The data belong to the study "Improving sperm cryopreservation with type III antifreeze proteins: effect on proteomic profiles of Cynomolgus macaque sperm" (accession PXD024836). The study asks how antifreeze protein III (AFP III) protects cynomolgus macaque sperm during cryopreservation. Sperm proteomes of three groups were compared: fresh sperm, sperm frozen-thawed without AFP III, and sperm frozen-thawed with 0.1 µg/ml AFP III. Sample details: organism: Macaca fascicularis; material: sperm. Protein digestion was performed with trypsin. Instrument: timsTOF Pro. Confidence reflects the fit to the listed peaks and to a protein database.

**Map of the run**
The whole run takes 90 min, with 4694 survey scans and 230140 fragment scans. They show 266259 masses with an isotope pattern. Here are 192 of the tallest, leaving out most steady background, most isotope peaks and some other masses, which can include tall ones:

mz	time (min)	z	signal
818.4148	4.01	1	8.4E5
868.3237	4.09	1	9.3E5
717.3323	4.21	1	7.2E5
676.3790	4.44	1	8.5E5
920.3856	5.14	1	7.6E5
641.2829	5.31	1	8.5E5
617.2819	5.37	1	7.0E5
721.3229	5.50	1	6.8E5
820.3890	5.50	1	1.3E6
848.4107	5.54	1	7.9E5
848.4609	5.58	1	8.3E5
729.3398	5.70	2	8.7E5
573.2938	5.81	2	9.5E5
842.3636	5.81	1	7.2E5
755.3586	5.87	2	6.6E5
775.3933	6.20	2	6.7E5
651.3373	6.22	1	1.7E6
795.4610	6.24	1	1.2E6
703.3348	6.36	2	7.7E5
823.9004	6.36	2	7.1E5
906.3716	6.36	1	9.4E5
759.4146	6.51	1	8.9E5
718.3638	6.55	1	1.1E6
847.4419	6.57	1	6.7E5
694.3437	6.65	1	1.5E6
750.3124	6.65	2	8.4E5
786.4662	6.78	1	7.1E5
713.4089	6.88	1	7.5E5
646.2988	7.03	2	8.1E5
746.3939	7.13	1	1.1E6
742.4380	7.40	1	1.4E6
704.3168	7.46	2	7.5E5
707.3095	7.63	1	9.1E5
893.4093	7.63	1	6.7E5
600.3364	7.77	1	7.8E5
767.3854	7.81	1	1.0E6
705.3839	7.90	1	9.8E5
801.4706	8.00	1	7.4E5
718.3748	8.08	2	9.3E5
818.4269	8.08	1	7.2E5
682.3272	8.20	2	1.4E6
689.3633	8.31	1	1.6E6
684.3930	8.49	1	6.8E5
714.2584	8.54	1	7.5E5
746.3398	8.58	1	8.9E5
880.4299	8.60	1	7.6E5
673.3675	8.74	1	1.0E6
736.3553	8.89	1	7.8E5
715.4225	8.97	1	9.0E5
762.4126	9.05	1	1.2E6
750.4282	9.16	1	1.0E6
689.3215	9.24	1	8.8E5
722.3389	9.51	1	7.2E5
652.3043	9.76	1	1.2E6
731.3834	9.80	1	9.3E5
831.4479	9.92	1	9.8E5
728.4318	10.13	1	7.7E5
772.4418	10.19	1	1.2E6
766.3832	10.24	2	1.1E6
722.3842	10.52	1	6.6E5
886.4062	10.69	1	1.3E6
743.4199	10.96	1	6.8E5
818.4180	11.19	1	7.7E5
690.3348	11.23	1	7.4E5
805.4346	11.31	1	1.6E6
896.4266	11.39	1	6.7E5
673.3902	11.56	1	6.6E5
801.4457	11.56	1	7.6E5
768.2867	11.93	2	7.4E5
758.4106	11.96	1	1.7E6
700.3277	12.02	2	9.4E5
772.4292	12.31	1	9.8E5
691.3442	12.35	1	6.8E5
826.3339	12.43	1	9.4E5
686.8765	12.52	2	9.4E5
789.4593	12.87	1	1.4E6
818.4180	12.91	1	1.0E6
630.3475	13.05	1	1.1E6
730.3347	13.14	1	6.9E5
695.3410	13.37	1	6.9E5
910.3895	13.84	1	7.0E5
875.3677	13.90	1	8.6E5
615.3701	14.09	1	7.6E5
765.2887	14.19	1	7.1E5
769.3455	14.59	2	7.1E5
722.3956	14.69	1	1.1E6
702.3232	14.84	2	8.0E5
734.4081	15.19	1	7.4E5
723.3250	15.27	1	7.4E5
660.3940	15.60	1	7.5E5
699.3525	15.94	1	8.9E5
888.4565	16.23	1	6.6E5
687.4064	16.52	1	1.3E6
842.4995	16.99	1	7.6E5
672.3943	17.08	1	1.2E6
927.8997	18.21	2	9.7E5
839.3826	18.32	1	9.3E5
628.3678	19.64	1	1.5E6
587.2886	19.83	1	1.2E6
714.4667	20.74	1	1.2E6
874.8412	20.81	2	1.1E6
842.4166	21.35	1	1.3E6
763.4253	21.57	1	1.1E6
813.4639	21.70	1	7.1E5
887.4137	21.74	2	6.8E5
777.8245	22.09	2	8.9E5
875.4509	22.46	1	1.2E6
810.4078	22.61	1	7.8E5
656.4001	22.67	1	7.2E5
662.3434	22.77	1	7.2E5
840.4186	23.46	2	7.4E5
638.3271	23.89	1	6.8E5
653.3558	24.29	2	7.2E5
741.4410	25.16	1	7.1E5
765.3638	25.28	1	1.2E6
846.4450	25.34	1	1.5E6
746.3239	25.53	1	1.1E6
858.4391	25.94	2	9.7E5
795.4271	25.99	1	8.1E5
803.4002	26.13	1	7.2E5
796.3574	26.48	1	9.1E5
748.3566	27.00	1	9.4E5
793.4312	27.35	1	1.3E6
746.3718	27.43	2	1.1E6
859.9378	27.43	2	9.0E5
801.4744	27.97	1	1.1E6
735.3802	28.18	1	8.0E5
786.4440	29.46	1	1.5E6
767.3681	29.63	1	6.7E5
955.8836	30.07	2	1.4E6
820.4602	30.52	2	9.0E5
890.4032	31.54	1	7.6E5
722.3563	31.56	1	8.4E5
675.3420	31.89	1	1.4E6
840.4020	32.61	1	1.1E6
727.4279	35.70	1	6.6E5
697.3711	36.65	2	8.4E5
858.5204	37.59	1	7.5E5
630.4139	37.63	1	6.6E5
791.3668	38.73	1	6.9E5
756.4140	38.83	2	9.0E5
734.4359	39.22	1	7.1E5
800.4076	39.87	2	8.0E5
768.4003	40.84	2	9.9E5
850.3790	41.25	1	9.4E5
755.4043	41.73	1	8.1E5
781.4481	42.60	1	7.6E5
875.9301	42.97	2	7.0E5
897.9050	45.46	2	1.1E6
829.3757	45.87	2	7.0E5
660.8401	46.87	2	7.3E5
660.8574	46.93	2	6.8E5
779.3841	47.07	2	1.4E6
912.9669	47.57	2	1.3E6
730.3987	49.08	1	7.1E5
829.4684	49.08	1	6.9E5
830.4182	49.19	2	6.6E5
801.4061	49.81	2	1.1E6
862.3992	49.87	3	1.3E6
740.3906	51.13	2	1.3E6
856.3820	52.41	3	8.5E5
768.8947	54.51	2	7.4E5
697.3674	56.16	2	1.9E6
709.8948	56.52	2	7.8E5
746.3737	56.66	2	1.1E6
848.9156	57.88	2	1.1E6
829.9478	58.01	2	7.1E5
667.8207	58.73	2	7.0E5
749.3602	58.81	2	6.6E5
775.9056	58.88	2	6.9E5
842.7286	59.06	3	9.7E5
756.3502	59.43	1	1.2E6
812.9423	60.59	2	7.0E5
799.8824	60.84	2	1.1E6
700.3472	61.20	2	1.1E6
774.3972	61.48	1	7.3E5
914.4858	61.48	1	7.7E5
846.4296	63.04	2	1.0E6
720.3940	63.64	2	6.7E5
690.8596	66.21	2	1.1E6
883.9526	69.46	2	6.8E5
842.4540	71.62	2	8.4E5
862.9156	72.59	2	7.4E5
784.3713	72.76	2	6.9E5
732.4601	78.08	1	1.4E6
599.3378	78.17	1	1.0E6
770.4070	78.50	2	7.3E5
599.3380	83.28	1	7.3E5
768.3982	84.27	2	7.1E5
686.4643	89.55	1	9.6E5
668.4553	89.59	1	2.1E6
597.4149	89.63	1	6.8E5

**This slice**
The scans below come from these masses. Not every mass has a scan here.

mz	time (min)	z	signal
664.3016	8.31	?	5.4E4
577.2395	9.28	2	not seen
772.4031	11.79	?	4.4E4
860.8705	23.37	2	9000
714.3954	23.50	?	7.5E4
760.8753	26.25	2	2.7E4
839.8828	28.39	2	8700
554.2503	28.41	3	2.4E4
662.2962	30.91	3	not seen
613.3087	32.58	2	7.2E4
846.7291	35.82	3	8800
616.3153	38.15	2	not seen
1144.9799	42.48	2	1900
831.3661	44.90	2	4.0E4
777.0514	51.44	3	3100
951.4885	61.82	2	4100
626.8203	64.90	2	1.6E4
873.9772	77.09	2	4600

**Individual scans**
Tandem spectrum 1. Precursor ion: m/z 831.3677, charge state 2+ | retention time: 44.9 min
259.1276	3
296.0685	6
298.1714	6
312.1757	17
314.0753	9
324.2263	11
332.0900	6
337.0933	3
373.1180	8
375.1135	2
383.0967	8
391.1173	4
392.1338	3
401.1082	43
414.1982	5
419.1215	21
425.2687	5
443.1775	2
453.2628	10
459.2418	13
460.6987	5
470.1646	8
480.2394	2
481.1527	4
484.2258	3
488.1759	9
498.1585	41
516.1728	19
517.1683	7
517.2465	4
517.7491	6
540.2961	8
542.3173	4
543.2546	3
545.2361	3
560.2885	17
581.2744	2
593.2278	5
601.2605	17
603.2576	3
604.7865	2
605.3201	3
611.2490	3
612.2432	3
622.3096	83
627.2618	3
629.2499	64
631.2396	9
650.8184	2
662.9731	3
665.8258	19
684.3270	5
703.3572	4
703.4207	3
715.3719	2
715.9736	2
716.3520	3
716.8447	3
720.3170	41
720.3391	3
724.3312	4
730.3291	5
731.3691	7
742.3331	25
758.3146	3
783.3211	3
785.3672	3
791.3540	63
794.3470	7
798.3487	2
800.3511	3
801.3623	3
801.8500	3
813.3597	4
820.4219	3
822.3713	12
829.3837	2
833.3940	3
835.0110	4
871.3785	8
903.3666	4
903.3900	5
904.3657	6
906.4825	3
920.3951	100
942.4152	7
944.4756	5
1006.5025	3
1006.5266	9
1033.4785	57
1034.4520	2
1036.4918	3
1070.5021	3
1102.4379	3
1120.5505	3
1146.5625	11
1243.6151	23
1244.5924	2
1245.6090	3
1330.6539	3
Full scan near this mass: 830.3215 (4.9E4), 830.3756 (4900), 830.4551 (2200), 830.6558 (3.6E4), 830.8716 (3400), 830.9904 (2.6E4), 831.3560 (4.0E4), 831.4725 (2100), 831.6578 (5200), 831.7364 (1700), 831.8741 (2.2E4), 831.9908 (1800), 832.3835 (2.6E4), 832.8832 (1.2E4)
Labelled peaks: y2 +HR (312.1757), y3 +F (459.2418), y4 +T (560.2885), y5 +C[+57.0215] (720.3170), y6 +A (791.3540), y7 +E (920.3951), y7++ (460.6987), y8 +L (1033.4785), y8++ (517.2465), y9 +L (1146.5625), y10 +P (1243.6151), y10++ (622.3096), y11 +S (1330.6539), y11++ (665.8258), y12++ +T (716.3520), b3 +C[+39.9949]ST (332.0900), b4 +S (419.1215), b5 +P (516.1728), b6 +L (629.2499), b7 +L (742.3331), b8 +E (871.3785), b9 +A (942.4152), b10 +C[+57.0215] (1102.4379), y7-NH3 (903.3666), b3-H2O (314.0753), b4-H2O (401.1082), b5-H2O (498.1585), b6-H2O (611.2490), b7-H2O (724.3312), a5 (488.1759), a6 (601.2605), internal SPL (298.1714), internal PLL (324.2263), internal PLLE (453.2628), internal PLLEAC[+57.0215] (684.3270)
Plausible peptides:
  C[+39.9949]STSPLLEAC[+57.0215]TFHR (favoured)

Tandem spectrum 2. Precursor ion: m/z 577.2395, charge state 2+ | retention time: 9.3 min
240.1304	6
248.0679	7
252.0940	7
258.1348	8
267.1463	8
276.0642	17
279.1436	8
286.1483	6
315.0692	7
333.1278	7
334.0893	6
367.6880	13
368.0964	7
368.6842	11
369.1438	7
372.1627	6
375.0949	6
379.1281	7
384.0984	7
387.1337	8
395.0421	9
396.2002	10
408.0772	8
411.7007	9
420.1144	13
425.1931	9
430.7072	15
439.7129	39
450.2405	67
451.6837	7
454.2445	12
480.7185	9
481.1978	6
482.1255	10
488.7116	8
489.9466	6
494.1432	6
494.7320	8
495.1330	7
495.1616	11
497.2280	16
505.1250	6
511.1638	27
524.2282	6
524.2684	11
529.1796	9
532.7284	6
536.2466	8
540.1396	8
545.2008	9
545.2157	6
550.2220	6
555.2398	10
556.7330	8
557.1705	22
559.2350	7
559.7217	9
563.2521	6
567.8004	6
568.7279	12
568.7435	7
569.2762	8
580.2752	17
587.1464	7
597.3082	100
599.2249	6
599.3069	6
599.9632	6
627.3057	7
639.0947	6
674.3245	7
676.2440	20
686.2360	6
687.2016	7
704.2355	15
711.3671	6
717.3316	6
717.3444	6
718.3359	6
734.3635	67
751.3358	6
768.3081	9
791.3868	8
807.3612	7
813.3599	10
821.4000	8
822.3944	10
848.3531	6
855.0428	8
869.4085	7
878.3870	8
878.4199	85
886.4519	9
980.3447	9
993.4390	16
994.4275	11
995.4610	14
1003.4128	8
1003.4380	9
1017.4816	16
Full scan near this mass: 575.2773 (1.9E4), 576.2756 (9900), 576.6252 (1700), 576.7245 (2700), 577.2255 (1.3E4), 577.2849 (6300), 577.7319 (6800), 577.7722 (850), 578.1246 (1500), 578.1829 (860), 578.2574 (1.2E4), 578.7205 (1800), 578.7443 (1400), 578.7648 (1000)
Labelled peaks: y3 +FQR (450.2405), y4 +F (597.3082), y5 +H (734.3635), y5++ (367.6880), y6 +S (821.4000), y7 +G (878.4199), y7++ (439.7129), y8 +D (993.4390), y8++ (497.2280), b2 +C[+57.0215]D (276.0642), b4 +GS (420.1144), b5 +H (557.1705), b6 +F (704.2355), y2-NH3 (286.1483), y4-NH3 (580.2752), y5-NH3 (717.3444), y7-H2O++ (430.7072), y8-NH3++ (488.7116), b3-H2O (315.0692), b6-H2O (686.2360), a2 (248.0679), a5 (529.1796), a6 (676.2440), p-NH3++ (568.7279), internal SHF (372.1627)
Plausible peptides:
  C[+57.0215]DGSHFFQR (secure)

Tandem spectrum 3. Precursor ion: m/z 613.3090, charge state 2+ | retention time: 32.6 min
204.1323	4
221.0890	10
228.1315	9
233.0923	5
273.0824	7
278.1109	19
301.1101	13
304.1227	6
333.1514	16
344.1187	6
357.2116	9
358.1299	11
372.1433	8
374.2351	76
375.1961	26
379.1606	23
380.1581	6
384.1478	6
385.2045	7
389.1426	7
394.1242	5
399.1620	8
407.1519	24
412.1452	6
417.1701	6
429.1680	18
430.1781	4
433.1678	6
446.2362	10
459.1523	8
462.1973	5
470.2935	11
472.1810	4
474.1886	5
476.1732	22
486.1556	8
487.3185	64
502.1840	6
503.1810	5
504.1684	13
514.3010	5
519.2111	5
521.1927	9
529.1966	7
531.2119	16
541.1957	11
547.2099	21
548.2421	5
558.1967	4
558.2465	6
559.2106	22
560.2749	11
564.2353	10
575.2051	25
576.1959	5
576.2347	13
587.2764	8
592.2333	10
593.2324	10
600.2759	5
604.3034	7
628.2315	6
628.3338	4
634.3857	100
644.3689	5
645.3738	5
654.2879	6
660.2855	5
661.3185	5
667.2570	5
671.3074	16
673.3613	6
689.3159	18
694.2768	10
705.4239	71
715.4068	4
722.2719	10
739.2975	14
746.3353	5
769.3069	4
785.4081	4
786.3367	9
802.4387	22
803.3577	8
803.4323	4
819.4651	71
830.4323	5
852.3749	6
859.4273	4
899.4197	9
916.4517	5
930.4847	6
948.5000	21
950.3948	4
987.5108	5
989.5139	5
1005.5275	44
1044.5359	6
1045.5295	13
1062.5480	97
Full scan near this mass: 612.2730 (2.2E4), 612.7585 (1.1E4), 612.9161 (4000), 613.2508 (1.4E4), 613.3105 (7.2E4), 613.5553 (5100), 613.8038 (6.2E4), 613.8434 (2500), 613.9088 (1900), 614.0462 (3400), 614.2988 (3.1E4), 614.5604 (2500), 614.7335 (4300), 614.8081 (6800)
Labelled peaks: y3 +NIK (374.2351), y4 +I (487.3185), y5 +F (634.3857), y6 +A (705.4239), y7 +N (819.4651), y8 +E (948.5000), y9 +G (1005.5275), y10 +G (1062.5480), b2 +YG (221.0890), b3 +G (278.1109), b4 +E (407.1519), b5 +N (521.1927), b6 +A (592.2333), b7 +F (739.2975), b8 +I (852.3749), y3-NH3 (357.2116), y4-NH3 (470.2935), y7-NH3 (802.4387), y9-H2O (987.5108), y10-H2O (1044.5359), y10-NH3 (1045.5295), b4-H2O (389.1426), b5-H2O (503.1810), b5-NH3 (504.1684), b6-NH3 (575.2051), b7-NH3 (722.2719), a4 (379.1606), a6 (564.2353), p-H2O++ (604.3034), internal IN (228.1315), internal GEN (301.1101), internal NAF (333.1514), internal GGEN (358.1299), internal FIN (375.1961), internal NAFI (446.2362), internal ENAF (462.1973)
Plausible peptides:
  YGGENAFINIK (secure)

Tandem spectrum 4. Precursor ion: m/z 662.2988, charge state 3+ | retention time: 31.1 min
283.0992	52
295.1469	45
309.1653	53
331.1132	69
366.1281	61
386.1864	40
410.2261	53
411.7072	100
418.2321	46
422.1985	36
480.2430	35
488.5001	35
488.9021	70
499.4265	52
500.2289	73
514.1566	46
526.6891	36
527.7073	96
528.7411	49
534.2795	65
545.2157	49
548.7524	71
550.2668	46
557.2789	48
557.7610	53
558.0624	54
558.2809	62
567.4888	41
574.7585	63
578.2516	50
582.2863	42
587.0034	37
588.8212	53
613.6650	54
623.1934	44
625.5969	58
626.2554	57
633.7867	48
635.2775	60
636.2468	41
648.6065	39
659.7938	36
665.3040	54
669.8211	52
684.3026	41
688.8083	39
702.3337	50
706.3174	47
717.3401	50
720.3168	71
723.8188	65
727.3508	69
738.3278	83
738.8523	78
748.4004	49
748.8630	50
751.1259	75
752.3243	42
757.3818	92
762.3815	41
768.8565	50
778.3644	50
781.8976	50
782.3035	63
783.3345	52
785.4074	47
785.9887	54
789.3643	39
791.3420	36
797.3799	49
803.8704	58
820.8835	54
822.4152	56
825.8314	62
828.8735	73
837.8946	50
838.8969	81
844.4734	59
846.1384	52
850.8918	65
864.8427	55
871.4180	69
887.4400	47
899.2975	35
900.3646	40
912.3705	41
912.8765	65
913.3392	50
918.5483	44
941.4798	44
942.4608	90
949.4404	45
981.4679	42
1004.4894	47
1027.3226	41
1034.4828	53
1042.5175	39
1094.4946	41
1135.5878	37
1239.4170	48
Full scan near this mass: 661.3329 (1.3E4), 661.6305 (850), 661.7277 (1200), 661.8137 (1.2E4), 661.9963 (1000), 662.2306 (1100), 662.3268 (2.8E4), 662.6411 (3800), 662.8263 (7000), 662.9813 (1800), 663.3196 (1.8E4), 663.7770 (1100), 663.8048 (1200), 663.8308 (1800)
Labelled peaks: y8++ (500.2289), y9++ +P (548.7524), y8-H2O (981.4679), b13-H2O++ (752.3243)
Plausible peptides:
  DKAELESDPPYM[+15.9949]EMKGK picked at isotope +1 (outside chance)
  DKAELESDPPYMEM[+15.9949]KGK picked at isotope +1 (outside chance)
  GM[+15.9949]TC[+57.0215]ASC[+57.0215]VSNIERNLQK picked at isotope +1 (outside chance)

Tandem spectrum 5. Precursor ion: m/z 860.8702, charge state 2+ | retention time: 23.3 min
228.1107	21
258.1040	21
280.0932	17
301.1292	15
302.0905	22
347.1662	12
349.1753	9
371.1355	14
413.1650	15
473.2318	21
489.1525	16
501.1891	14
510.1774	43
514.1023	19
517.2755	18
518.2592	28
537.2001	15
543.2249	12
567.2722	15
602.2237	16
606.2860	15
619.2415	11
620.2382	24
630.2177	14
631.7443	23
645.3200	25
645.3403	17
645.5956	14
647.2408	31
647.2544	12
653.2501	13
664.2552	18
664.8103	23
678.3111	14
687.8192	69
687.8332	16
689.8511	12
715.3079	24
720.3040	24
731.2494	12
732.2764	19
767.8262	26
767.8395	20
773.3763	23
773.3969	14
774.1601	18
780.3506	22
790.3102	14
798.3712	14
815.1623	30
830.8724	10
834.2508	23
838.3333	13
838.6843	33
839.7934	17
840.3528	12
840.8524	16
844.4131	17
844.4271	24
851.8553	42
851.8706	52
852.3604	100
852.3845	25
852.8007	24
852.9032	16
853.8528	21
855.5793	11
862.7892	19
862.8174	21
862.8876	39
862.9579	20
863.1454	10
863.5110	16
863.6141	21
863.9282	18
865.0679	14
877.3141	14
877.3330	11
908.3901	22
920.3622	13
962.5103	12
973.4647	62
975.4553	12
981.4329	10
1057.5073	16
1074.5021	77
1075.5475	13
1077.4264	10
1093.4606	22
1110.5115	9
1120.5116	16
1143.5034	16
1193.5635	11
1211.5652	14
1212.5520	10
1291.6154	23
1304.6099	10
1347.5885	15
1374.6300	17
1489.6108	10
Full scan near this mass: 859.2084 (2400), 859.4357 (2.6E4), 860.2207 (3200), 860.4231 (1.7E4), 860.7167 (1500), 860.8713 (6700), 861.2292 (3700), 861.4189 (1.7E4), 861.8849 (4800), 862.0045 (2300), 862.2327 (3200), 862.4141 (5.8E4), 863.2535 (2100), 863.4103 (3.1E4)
Labelled peaks: y3 +DGR (347.1662), y5 +GL (517.2755), y6 +Q (645.3403), y7 +Q (773.3969), y8 +A (844.4271), y9 +E (973.4647), y10 +T (1074.5021), y11 +H (1211.5652), y11++ (606.2860), y12 +Y (1374.6300), y12++ (687.8192), y13++ +C[+57.0215] (767.8395), b3 +WC[+57.0215]Y (510.1774), b4 +H (647.2408), b6 +TE (877.3330), b12 (1489.6108), y10-NH3 (1057.5073), y11-H2O (1193.5635), a4 (619.2415), p-H2O++ (851.8706), p-NH3++ (852.3604)
Plausible peptides:
  WC[+57.0215]YHTEAQQGLDGR (secure)

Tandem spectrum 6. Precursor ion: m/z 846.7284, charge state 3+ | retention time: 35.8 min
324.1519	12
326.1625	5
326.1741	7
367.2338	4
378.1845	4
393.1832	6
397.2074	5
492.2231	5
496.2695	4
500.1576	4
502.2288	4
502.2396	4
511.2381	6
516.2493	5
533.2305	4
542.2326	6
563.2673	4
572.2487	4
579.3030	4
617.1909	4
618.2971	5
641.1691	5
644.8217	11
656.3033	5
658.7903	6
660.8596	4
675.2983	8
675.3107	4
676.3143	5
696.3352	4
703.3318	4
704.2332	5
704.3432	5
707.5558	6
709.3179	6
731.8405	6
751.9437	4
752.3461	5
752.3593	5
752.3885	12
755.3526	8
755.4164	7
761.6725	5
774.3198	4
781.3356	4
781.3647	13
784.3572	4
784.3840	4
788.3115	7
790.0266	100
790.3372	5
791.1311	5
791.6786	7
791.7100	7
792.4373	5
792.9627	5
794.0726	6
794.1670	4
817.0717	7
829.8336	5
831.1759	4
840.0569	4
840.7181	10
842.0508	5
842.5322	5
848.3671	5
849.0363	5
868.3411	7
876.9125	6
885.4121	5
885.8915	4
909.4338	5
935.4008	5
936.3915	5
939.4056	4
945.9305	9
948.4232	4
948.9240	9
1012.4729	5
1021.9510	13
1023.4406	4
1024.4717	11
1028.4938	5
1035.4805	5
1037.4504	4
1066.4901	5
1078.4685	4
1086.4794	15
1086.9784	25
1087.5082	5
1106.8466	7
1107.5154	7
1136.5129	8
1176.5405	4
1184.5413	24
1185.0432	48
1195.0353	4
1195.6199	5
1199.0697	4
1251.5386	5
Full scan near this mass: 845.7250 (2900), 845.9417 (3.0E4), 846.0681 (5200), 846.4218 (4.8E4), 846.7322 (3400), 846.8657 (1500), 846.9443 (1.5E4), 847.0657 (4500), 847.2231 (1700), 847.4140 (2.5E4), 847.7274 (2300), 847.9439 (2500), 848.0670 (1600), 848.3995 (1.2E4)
Labelled peaks: y4 (492.2231), y5 +A (563.2673), y8 +QNM (936.3915), y9 +V (1035.4805), y11 +SE (1251.5386), y16++ (948.4232), y17++ +F (1021.9510), y18++ +E (1086.4794), y20++ +PV (1184.5413), y20+++ (790.0266), b4 (367.2338), b5 +E (496.2695), b13++ (752.3593), y7-H2O (790.3372), y16-H2O++ (939.4056), p-H2O+++ (840.7181), y18++ iso1 (1086.9784), y20++ iso1 (1185.0432)
Plausible peptides:
  AVPVEFQEHHLSEVQNMASEEK (probable)

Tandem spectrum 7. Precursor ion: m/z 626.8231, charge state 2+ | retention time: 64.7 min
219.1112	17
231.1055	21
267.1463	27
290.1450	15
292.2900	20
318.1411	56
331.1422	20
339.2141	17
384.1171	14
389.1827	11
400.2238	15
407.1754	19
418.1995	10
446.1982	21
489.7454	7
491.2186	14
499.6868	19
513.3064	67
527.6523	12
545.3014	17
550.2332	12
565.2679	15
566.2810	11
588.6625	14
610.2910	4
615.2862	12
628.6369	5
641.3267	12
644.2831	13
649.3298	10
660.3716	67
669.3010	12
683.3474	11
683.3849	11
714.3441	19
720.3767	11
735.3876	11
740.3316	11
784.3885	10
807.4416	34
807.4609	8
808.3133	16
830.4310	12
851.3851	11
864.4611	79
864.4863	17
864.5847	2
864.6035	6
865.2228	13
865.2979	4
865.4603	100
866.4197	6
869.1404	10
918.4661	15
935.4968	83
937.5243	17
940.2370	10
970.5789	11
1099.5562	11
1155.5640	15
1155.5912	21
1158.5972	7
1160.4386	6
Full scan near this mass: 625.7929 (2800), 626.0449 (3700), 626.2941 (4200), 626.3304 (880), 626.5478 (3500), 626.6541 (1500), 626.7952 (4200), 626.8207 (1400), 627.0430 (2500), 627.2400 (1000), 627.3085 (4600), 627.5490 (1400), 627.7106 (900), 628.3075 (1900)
Labelled peaks: y4 (513.3064), y5 +F (660.3716), y6 +F (807.4416), y7 +G (864.4611), y8 +A (935.4968), y10 +GY (1155.5912), b3 +PGY (318.1411), b4 +A (389.1827), b5 +G (446.1982), b7 +FF (740.3316), y8-NH3 (918.4661), a3 (290.1450)
Plausible peptides:
  PGYAGFFPQLR (secure)

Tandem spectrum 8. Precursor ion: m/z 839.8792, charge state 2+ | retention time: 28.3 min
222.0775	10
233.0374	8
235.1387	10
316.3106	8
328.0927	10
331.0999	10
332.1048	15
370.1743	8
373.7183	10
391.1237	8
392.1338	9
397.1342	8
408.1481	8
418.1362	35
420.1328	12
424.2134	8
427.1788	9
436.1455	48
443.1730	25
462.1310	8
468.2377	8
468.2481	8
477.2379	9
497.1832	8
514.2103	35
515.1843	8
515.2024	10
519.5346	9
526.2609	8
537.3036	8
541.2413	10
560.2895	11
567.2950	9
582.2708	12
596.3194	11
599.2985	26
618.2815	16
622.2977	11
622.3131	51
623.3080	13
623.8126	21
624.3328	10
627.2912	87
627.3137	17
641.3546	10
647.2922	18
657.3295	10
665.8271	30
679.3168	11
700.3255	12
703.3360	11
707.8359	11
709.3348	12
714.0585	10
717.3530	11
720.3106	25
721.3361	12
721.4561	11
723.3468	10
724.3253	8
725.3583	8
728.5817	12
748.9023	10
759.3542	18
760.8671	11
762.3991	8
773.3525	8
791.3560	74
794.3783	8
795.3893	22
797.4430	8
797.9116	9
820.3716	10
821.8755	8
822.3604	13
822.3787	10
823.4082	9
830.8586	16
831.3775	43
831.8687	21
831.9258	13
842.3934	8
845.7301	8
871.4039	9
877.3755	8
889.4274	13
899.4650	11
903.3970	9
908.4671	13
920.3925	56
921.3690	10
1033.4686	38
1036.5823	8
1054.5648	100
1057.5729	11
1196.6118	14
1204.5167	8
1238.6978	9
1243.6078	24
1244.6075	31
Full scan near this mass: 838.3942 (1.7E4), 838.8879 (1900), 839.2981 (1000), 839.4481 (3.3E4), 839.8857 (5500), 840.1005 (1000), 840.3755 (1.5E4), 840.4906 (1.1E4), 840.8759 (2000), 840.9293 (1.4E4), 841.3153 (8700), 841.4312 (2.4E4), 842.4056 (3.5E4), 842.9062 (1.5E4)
Labelled peaks: y4 (560.2895), y5 +C[+57.0215] (720.3106), y6 +A (791.3560), y7 +E (920.3925), y8 +L (1033.4686), y10 +PL (1243.6078), y10++ (622.3131), y11++ +S (665.8271), b4 (436.1455), b7 +PLL (759.3542), y6-H2O (773.3525), y12-NH3++ (707.8359), b3-H2O (331.0999), b4-H2O (418.1362), b5-H2O (515.1843), a4 (408.1481), p-H2O++ (830.8586), p-NH3++ (831.3775), y10 iso1 (1244.6075)
Plausible peptides:
  C[+57.0215]STSPLLEAC[+57.0215]TFHR (secure)

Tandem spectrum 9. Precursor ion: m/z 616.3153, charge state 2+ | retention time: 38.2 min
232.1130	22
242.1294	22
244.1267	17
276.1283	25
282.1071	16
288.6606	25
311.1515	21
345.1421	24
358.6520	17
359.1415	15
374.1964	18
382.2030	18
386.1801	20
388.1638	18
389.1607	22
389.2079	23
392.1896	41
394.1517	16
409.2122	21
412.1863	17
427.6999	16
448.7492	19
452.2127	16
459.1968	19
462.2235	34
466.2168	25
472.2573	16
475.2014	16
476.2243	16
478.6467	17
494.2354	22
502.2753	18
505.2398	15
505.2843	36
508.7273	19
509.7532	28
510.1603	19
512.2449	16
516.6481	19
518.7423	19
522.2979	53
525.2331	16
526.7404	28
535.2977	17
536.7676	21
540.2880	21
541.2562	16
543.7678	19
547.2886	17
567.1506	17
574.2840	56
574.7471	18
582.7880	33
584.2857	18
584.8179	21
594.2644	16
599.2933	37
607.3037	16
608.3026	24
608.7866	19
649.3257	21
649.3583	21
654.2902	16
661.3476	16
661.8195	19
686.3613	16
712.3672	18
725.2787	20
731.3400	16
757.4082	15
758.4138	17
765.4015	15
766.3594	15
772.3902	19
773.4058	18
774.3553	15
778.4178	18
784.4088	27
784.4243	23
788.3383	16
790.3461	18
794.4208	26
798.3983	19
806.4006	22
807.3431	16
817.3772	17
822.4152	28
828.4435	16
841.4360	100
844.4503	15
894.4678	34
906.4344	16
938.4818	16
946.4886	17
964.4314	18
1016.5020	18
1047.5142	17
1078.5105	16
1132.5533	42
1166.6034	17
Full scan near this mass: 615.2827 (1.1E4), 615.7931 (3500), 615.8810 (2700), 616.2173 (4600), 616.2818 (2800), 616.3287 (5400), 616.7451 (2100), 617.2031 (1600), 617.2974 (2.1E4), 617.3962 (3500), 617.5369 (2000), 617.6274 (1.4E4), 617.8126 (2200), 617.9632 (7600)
Labelled peaks: y4 (574.2840), y6 +PL (784.4243), y7 +G (841.4360), y10 +SGF (1132.5533), b3 +VSG (244.1267), p-H2O++ (607.3037)
Plausible peptides:
  VSGFGPLYTYK (favoured)

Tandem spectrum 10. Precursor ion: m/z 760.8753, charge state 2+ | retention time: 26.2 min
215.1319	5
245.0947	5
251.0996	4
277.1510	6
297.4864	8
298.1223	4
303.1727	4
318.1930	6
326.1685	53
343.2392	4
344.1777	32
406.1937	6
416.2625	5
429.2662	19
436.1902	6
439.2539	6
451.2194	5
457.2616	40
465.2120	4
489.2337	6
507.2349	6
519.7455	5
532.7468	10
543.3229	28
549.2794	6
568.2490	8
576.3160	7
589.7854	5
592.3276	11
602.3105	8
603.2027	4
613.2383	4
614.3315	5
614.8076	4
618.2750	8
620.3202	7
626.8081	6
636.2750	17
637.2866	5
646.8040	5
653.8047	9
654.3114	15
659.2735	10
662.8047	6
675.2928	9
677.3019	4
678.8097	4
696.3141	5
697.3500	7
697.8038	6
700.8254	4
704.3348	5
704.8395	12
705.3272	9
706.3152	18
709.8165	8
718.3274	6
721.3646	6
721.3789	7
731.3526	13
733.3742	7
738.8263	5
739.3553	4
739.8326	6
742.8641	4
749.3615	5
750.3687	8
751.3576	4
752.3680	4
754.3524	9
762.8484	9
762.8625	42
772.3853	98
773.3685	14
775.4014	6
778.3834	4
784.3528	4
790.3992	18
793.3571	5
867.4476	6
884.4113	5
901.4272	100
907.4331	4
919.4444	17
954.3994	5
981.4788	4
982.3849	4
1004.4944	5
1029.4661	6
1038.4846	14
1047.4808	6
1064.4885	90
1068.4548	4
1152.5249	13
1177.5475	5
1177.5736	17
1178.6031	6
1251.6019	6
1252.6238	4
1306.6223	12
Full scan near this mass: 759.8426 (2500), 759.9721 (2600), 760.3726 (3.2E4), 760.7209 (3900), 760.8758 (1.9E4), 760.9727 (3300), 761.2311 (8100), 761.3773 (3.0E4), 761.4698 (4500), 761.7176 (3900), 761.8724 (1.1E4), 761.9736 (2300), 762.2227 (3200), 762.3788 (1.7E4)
Labelled peaks: y2 +QR (303.1727), y3 +I (416.2625), y6 +TSE (733.3742), y7 +G (790.3992), y8 +E[-18.0106] (901.4272), y8++ (451.2194), y9 +Y (1064.4885), y9++ (532.7468), y10 +I (1177.5736), y11 +E (1306.6223), y11++ (653.8047), y12++ +T (704.3348), b3 +ITE (344.1777), b4 +I (457.2616), b5 +Y (620.3202), b6 +E[-18.0106] (731.3526), y7-H2O (772.3853), y7-NH3 (773.3685), y8-NH3 (884.4113), b3-H2O (326.1685), b4-H2O (439.2539), b5-H2O (602.3105), a4 (429.2662), a5 (592.3276), p-NH3++ (752.3680), internal IY (277.1510), internal EIY (406.1937)
Plausible peptides:
  ITEIYE[-18.0106]GTSEIQR (outside chance)
  ITEIYEGTS[-18.0106]EIQR (outside chance)
  ITEIYEGTSE[-18.0106]IQR (outside chance)
  ITEIYEGT[-18.0106]SEIQR (outside chance)

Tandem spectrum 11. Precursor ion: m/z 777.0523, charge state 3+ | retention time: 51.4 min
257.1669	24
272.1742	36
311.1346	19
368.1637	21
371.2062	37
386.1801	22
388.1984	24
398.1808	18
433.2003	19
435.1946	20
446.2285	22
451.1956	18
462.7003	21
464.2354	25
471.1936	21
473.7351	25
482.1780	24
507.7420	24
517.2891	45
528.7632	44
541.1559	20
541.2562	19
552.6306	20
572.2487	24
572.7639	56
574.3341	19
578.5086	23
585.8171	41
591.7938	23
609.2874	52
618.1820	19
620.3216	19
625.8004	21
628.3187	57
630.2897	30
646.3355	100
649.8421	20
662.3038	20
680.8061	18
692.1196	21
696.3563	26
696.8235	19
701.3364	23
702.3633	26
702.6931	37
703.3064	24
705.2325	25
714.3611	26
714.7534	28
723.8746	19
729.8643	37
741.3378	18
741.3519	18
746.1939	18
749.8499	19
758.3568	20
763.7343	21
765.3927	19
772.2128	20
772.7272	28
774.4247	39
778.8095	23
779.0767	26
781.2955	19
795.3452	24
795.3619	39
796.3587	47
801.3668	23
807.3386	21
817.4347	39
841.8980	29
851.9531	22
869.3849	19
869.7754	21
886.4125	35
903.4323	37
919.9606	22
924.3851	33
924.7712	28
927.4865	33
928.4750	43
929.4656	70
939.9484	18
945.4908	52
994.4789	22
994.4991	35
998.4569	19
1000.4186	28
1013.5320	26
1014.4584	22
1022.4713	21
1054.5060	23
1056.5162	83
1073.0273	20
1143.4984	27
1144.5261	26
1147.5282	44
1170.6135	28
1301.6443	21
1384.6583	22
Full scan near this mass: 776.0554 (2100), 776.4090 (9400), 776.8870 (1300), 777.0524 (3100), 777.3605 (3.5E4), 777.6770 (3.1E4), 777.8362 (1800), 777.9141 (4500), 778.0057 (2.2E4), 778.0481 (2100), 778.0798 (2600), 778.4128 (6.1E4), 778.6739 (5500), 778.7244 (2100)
Labelled peaks: y4 (517.2891), y5 +E (646.3355), y6 +K[+43.0058] (817.4347), y7 +Q (945.4908), b6 (758.3568), b7 +Q (886.4125), b11 (1384.6583), y5-H2O (628.3187), y7-H2O (927.4865), y7-NH3 (928.4750), y8-NH3 (1056.5162), y8-NH3++ (528.7632), b6-NH3 (741.3378), b7-NH3 (869.3849), a2 (272.1742)
Plausible peptides:
  WLMAQQQQELQQK[+43.0058]EQELK (uncertain)

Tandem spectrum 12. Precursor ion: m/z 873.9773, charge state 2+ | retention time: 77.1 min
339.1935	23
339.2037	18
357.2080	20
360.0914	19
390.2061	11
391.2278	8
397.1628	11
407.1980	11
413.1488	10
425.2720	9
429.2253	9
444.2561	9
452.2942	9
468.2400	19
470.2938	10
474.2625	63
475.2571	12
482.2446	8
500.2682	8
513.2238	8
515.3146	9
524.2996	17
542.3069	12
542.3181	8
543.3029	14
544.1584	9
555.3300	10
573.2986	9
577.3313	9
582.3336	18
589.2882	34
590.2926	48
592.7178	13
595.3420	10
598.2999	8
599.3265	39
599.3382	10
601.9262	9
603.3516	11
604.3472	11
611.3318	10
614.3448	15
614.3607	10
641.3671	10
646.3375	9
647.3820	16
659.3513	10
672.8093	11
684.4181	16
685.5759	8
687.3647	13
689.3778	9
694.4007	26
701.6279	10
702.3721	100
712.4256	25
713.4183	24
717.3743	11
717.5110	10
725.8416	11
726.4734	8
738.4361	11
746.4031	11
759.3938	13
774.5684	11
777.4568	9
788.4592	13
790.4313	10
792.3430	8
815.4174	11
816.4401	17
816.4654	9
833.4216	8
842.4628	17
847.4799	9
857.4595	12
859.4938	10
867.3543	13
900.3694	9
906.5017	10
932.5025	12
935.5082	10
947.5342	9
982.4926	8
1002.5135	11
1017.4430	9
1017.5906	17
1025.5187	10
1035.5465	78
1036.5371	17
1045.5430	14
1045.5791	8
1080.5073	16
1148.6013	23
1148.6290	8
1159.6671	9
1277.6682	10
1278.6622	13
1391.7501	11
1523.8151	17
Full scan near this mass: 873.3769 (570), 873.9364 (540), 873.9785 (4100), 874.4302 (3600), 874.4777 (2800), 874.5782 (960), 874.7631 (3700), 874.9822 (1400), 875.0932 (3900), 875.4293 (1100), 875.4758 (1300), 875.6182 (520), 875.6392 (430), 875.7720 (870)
Labelled peaks: y4 (474.2625), y5 +D (589.2882), y6 +L (702.3721), y9 +YGI (1035.5465), y10 +L (1148.6290), y11 +E (1277.6682), b4 (357.2080), b5 +I (470.2938), b6 +E (599.3382), b7 +L (712.4256), b9 +YG (932.5025), b10 +I (1045.5791), y12-NH3++ (687.3647), b4-H2O (339.2037), b5-H2O (452.2942), b7-H2O (694.4007), b8-H2O (857.4595), a10 (1017.5906), y11 iso1 (1278.6622)
Plausible peptides:
  AVSVIELYGILDPTTR (secure)

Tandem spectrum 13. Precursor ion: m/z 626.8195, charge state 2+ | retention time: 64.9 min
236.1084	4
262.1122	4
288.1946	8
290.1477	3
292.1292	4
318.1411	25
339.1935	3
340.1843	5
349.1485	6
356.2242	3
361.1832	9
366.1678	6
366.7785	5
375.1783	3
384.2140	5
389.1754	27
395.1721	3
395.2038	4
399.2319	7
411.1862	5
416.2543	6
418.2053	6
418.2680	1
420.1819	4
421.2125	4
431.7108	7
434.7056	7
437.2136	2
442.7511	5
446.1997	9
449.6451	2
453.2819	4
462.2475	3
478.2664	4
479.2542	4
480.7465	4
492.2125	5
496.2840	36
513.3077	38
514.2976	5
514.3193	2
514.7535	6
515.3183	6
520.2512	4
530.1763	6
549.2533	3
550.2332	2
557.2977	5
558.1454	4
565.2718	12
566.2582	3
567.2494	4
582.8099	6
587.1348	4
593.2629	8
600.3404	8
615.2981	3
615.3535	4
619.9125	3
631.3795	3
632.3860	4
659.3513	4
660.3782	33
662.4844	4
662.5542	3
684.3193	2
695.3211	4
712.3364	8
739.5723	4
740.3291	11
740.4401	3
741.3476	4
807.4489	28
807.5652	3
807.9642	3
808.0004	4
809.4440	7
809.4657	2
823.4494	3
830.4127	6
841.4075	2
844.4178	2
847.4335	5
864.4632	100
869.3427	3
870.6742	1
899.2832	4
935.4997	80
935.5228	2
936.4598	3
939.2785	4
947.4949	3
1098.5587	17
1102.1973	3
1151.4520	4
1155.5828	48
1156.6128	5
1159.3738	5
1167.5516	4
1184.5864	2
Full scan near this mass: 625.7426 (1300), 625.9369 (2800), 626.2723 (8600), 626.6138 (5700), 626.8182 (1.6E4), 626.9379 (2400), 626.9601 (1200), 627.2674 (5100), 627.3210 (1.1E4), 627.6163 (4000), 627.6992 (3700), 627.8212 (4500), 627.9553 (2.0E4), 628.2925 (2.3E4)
The same precursor as scan 7 and at about the same time. The peaks in common include that scan's b5, b7, y4, y5, y6, y7, y8 and y10.
Labelled peaks: y2 +LR (288.1946), y3 +Q (416.2543), y4 +P (513.3077), y5 +F (660.3782), y6 +F (807.4489), y7 +G (864.4632), y8 +A (935.4997), y9 +Y (1098.5587), y10 +G (1155.5828), b3 +PGY (318.1411), b4 +A (389.1754), b5 +G (446.1997), b6 +F (593.2629), b7 +F (740.3291), y3-NH3 (399.2319), y4-NH3 (496.2840), y7-NH3 (847.4335), a3 (290.1477), a4 (361.1832), a5 (418.2053), a6 (565.2718), a7 (712.3364), internal GYAG (349.1485), internal FFPQ (520.2512)
Plausible peptides:
  PGYAGFFPQLR (secure)

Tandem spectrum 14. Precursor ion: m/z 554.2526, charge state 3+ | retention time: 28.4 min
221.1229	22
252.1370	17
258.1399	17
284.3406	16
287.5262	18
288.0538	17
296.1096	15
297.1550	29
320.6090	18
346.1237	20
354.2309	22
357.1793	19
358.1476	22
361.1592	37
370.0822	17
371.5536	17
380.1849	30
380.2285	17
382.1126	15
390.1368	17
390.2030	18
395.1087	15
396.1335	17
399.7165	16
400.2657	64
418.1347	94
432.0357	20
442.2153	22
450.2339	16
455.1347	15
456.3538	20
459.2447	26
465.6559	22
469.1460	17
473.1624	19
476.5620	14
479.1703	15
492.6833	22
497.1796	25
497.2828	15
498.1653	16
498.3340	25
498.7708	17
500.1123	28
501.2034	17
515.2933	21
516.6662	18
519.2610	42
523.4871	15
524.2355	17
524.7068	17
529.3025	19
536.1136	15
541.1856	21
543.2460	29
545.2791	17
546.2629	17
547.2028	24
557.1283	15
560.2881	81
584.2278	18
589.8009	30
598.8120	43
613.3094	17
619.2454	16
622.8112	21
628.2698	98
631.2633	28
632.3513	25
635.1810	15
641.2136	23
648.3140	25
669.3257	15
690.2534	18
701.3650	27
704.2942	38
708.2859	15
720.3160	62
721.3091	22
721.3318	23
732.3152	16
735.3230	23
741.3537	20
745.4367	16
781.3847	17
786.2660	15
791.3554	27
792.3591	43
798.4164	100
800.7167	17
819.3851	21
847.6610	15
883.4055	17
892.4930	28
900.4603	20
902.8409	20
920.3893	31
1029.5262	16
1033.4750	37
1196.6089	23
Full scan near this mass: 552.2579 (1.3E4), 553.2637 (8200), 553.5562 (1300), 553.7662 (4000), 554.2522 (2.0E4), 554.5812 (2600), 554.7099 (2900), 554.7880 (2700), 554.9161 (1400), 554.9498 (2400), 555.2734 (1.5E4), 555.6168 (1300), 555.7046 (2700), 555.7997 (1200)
Labelled peaks: y3 +FHR (459.2447), y4 +T (560.2881), y5 +C[+57.0215] (720.3160), y6 +A (791.3554), y7 +E (920.3893), y8 +L (1033.4750), b4 (418.1347), b6 +PL (628.2698), b7 +L (741.3537), y3-NH3 (442.2153), y10-H2O++ (613.3094), b5-H2O (497.1796), a4 (390.1368)
Plausible peptides:
  C[+57.0215]ST[-18.0106]SPLLEAC[+57.0215]TFHR (outside chance)
  C[+57.0215]S[-18.0106]TSPLLEAC[+57.0215]TFHR (outside chance)
  C[+57.0215]STS[-18.0106]PLLEAC[+57.0215]TFHR (outside chance)

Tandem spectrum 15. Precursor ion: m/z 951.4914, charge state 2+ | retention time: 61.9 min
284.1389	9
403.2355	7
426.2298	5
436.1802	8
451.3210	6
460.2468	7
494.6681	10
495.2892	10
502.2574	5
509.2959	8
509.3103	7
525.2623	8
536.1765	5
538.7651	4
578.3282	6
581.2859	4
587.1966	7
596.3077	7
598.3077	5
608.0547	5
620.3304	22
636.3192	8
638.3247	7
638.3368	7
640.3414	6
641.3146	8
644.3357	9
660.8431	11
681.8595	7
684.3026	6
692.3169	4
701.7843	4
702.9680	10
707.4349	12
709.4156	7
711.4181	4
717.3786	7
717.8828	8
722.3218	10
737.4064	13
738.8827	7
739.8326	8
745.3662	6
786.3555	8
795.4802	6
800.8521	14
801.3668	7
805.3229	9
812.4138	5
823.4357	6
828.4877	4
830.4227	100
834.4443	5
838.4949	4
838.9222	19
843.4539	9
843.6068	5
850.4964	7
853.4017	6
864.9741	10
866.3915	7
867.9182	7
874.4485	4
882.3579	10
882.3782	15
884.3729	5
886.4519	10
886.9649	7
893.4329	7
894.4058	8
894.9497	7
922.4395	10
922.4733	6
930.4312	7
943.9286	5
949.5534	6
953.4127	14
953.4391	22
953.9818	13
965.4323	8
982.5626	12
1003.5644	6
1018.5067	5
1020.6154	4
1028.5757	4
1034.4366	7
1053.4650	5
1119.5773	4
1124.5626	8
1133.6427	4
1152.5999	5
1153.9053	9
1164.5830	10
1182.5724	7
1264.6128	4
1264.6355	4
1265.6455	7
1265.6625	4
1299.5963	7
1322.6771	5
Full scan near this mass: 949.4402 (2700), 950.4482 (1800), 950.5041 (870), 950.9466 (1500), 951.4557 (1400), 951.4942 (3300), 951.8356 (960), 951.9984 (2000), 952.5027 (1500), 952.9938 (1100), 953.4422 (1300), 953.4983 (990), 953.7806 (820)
Labelled peaks: y8 (882.3782), y9 +A (953.4127), y12 +VLV (1264.6355), y17++ (830.4227), y18++ +I (886.9649), b6 (525.2623), b7 +L (638.3368), b8 +V (737.4064), b9 +L (850.4964), b10 +V (949.5534), b11 +A (1020.6154), b7-H2O (620.3304), a8 (709.4156), internal PGGALV (495.2892)
Plausible peptides:
  EIPGGALVLVASYDDPGTK (probable)

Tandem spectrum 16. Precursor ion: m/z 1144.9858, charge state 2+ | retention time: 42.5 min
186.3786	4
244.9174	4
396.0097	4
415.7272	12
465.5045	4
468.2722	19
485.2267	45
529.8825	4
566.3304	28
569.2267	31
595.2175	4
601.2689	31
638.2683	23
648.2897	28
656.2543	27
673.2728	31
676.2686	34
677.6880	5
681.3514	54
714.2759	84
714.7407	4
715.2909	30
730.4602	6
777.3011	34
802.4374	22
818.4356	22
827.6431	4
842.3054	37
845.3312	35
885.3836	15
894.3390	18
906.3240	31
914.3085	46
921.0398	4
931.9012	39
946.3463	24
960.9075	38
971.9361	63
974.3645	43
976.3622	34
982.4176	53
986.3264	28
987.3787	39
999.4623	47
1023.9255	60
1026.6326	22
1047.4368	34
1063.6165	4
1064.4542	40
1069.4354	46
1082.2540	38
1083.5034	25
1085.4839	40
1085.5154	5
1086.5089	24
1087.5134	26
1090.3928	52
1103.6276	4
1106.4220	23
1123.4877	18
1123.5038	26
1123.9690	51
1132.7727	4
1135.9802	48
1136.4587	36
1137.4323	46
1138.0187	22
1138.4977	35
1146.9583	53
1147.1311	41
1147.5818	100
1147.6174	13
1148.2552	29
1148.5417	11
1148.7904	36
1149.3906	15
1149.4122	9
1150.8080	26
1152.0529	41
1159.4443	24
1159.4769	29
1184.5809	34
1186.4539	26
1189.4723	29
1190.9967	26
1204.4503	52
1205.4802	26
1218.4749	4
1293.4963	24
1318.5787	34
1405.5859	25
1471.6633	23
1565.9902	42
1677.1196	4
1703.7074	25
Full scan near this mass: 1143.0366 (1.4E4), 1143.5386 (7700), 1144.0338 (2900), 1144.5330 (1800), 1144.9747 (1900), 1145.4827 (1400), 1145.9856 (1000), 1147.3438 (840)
Labelled peaks: y5 (714.2759), y6 +K[+43.0058] (885.3836), y8 +SL (1085.5154), y9 +V (1184.5809), y14 (1703.7074), b6 (673.2728), b8 +GD (845.3312), b9 +E (974.3645), b11 +MV (1204.4503), b11-H2O (1186.4539), p-H2O++ (1135.9802), p-NH3++ (1136.4587)
Plausible peptides:
  YYTSASGDEMVSLK[+43.0058]DYC[+57.0215]TR (uncertain)

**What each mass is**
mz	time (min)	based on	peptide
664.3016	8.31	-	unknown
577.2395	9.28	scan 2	C[+57.0215]DGSHFFQR
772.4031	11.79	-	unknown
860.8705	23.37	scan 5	WC[+57.0215]YHTEAQQGLDGR
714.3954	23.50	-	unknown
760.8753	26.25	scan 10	ITEIYE[-18.0106]GTSEIQR (site uncertain)
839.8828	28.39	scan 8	C[+57.0215]STSPLLEAC[+57.0215]TFHR
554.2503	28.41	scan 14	C[+57.0215]ST[-18.0106]SPLLEAC[+57.0215]TFHR (only a guess)
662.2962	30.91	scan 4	DKAELESDPPYM[+15.9949]EMKGK picked at isotope +1 (only a guess)
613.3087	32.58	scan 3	YGGENAFINIK
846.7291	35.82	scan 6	AVPVEFQEHHLSEVQNMASEEK
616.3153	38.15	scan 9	VSGFGPLYTYK (uncertain)
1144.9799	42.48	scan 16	YYTSASGDEMVSLK[+43.0058]DYC[+57.0215]TR (only a guess)
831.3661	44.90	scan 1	C[+39.9949]STSPLLEAC[+57.0215]TFHR (uncertain)
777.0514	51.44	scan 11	WLMAQQQQELQQK[+43.0058]EQELK (only a guess)
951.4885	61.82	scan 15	EIPGGALVLVASYDDPGTK
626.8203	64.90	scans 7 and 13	PGYAGFFPQLR
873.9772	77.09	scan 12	AVSVIELYGILDPTTR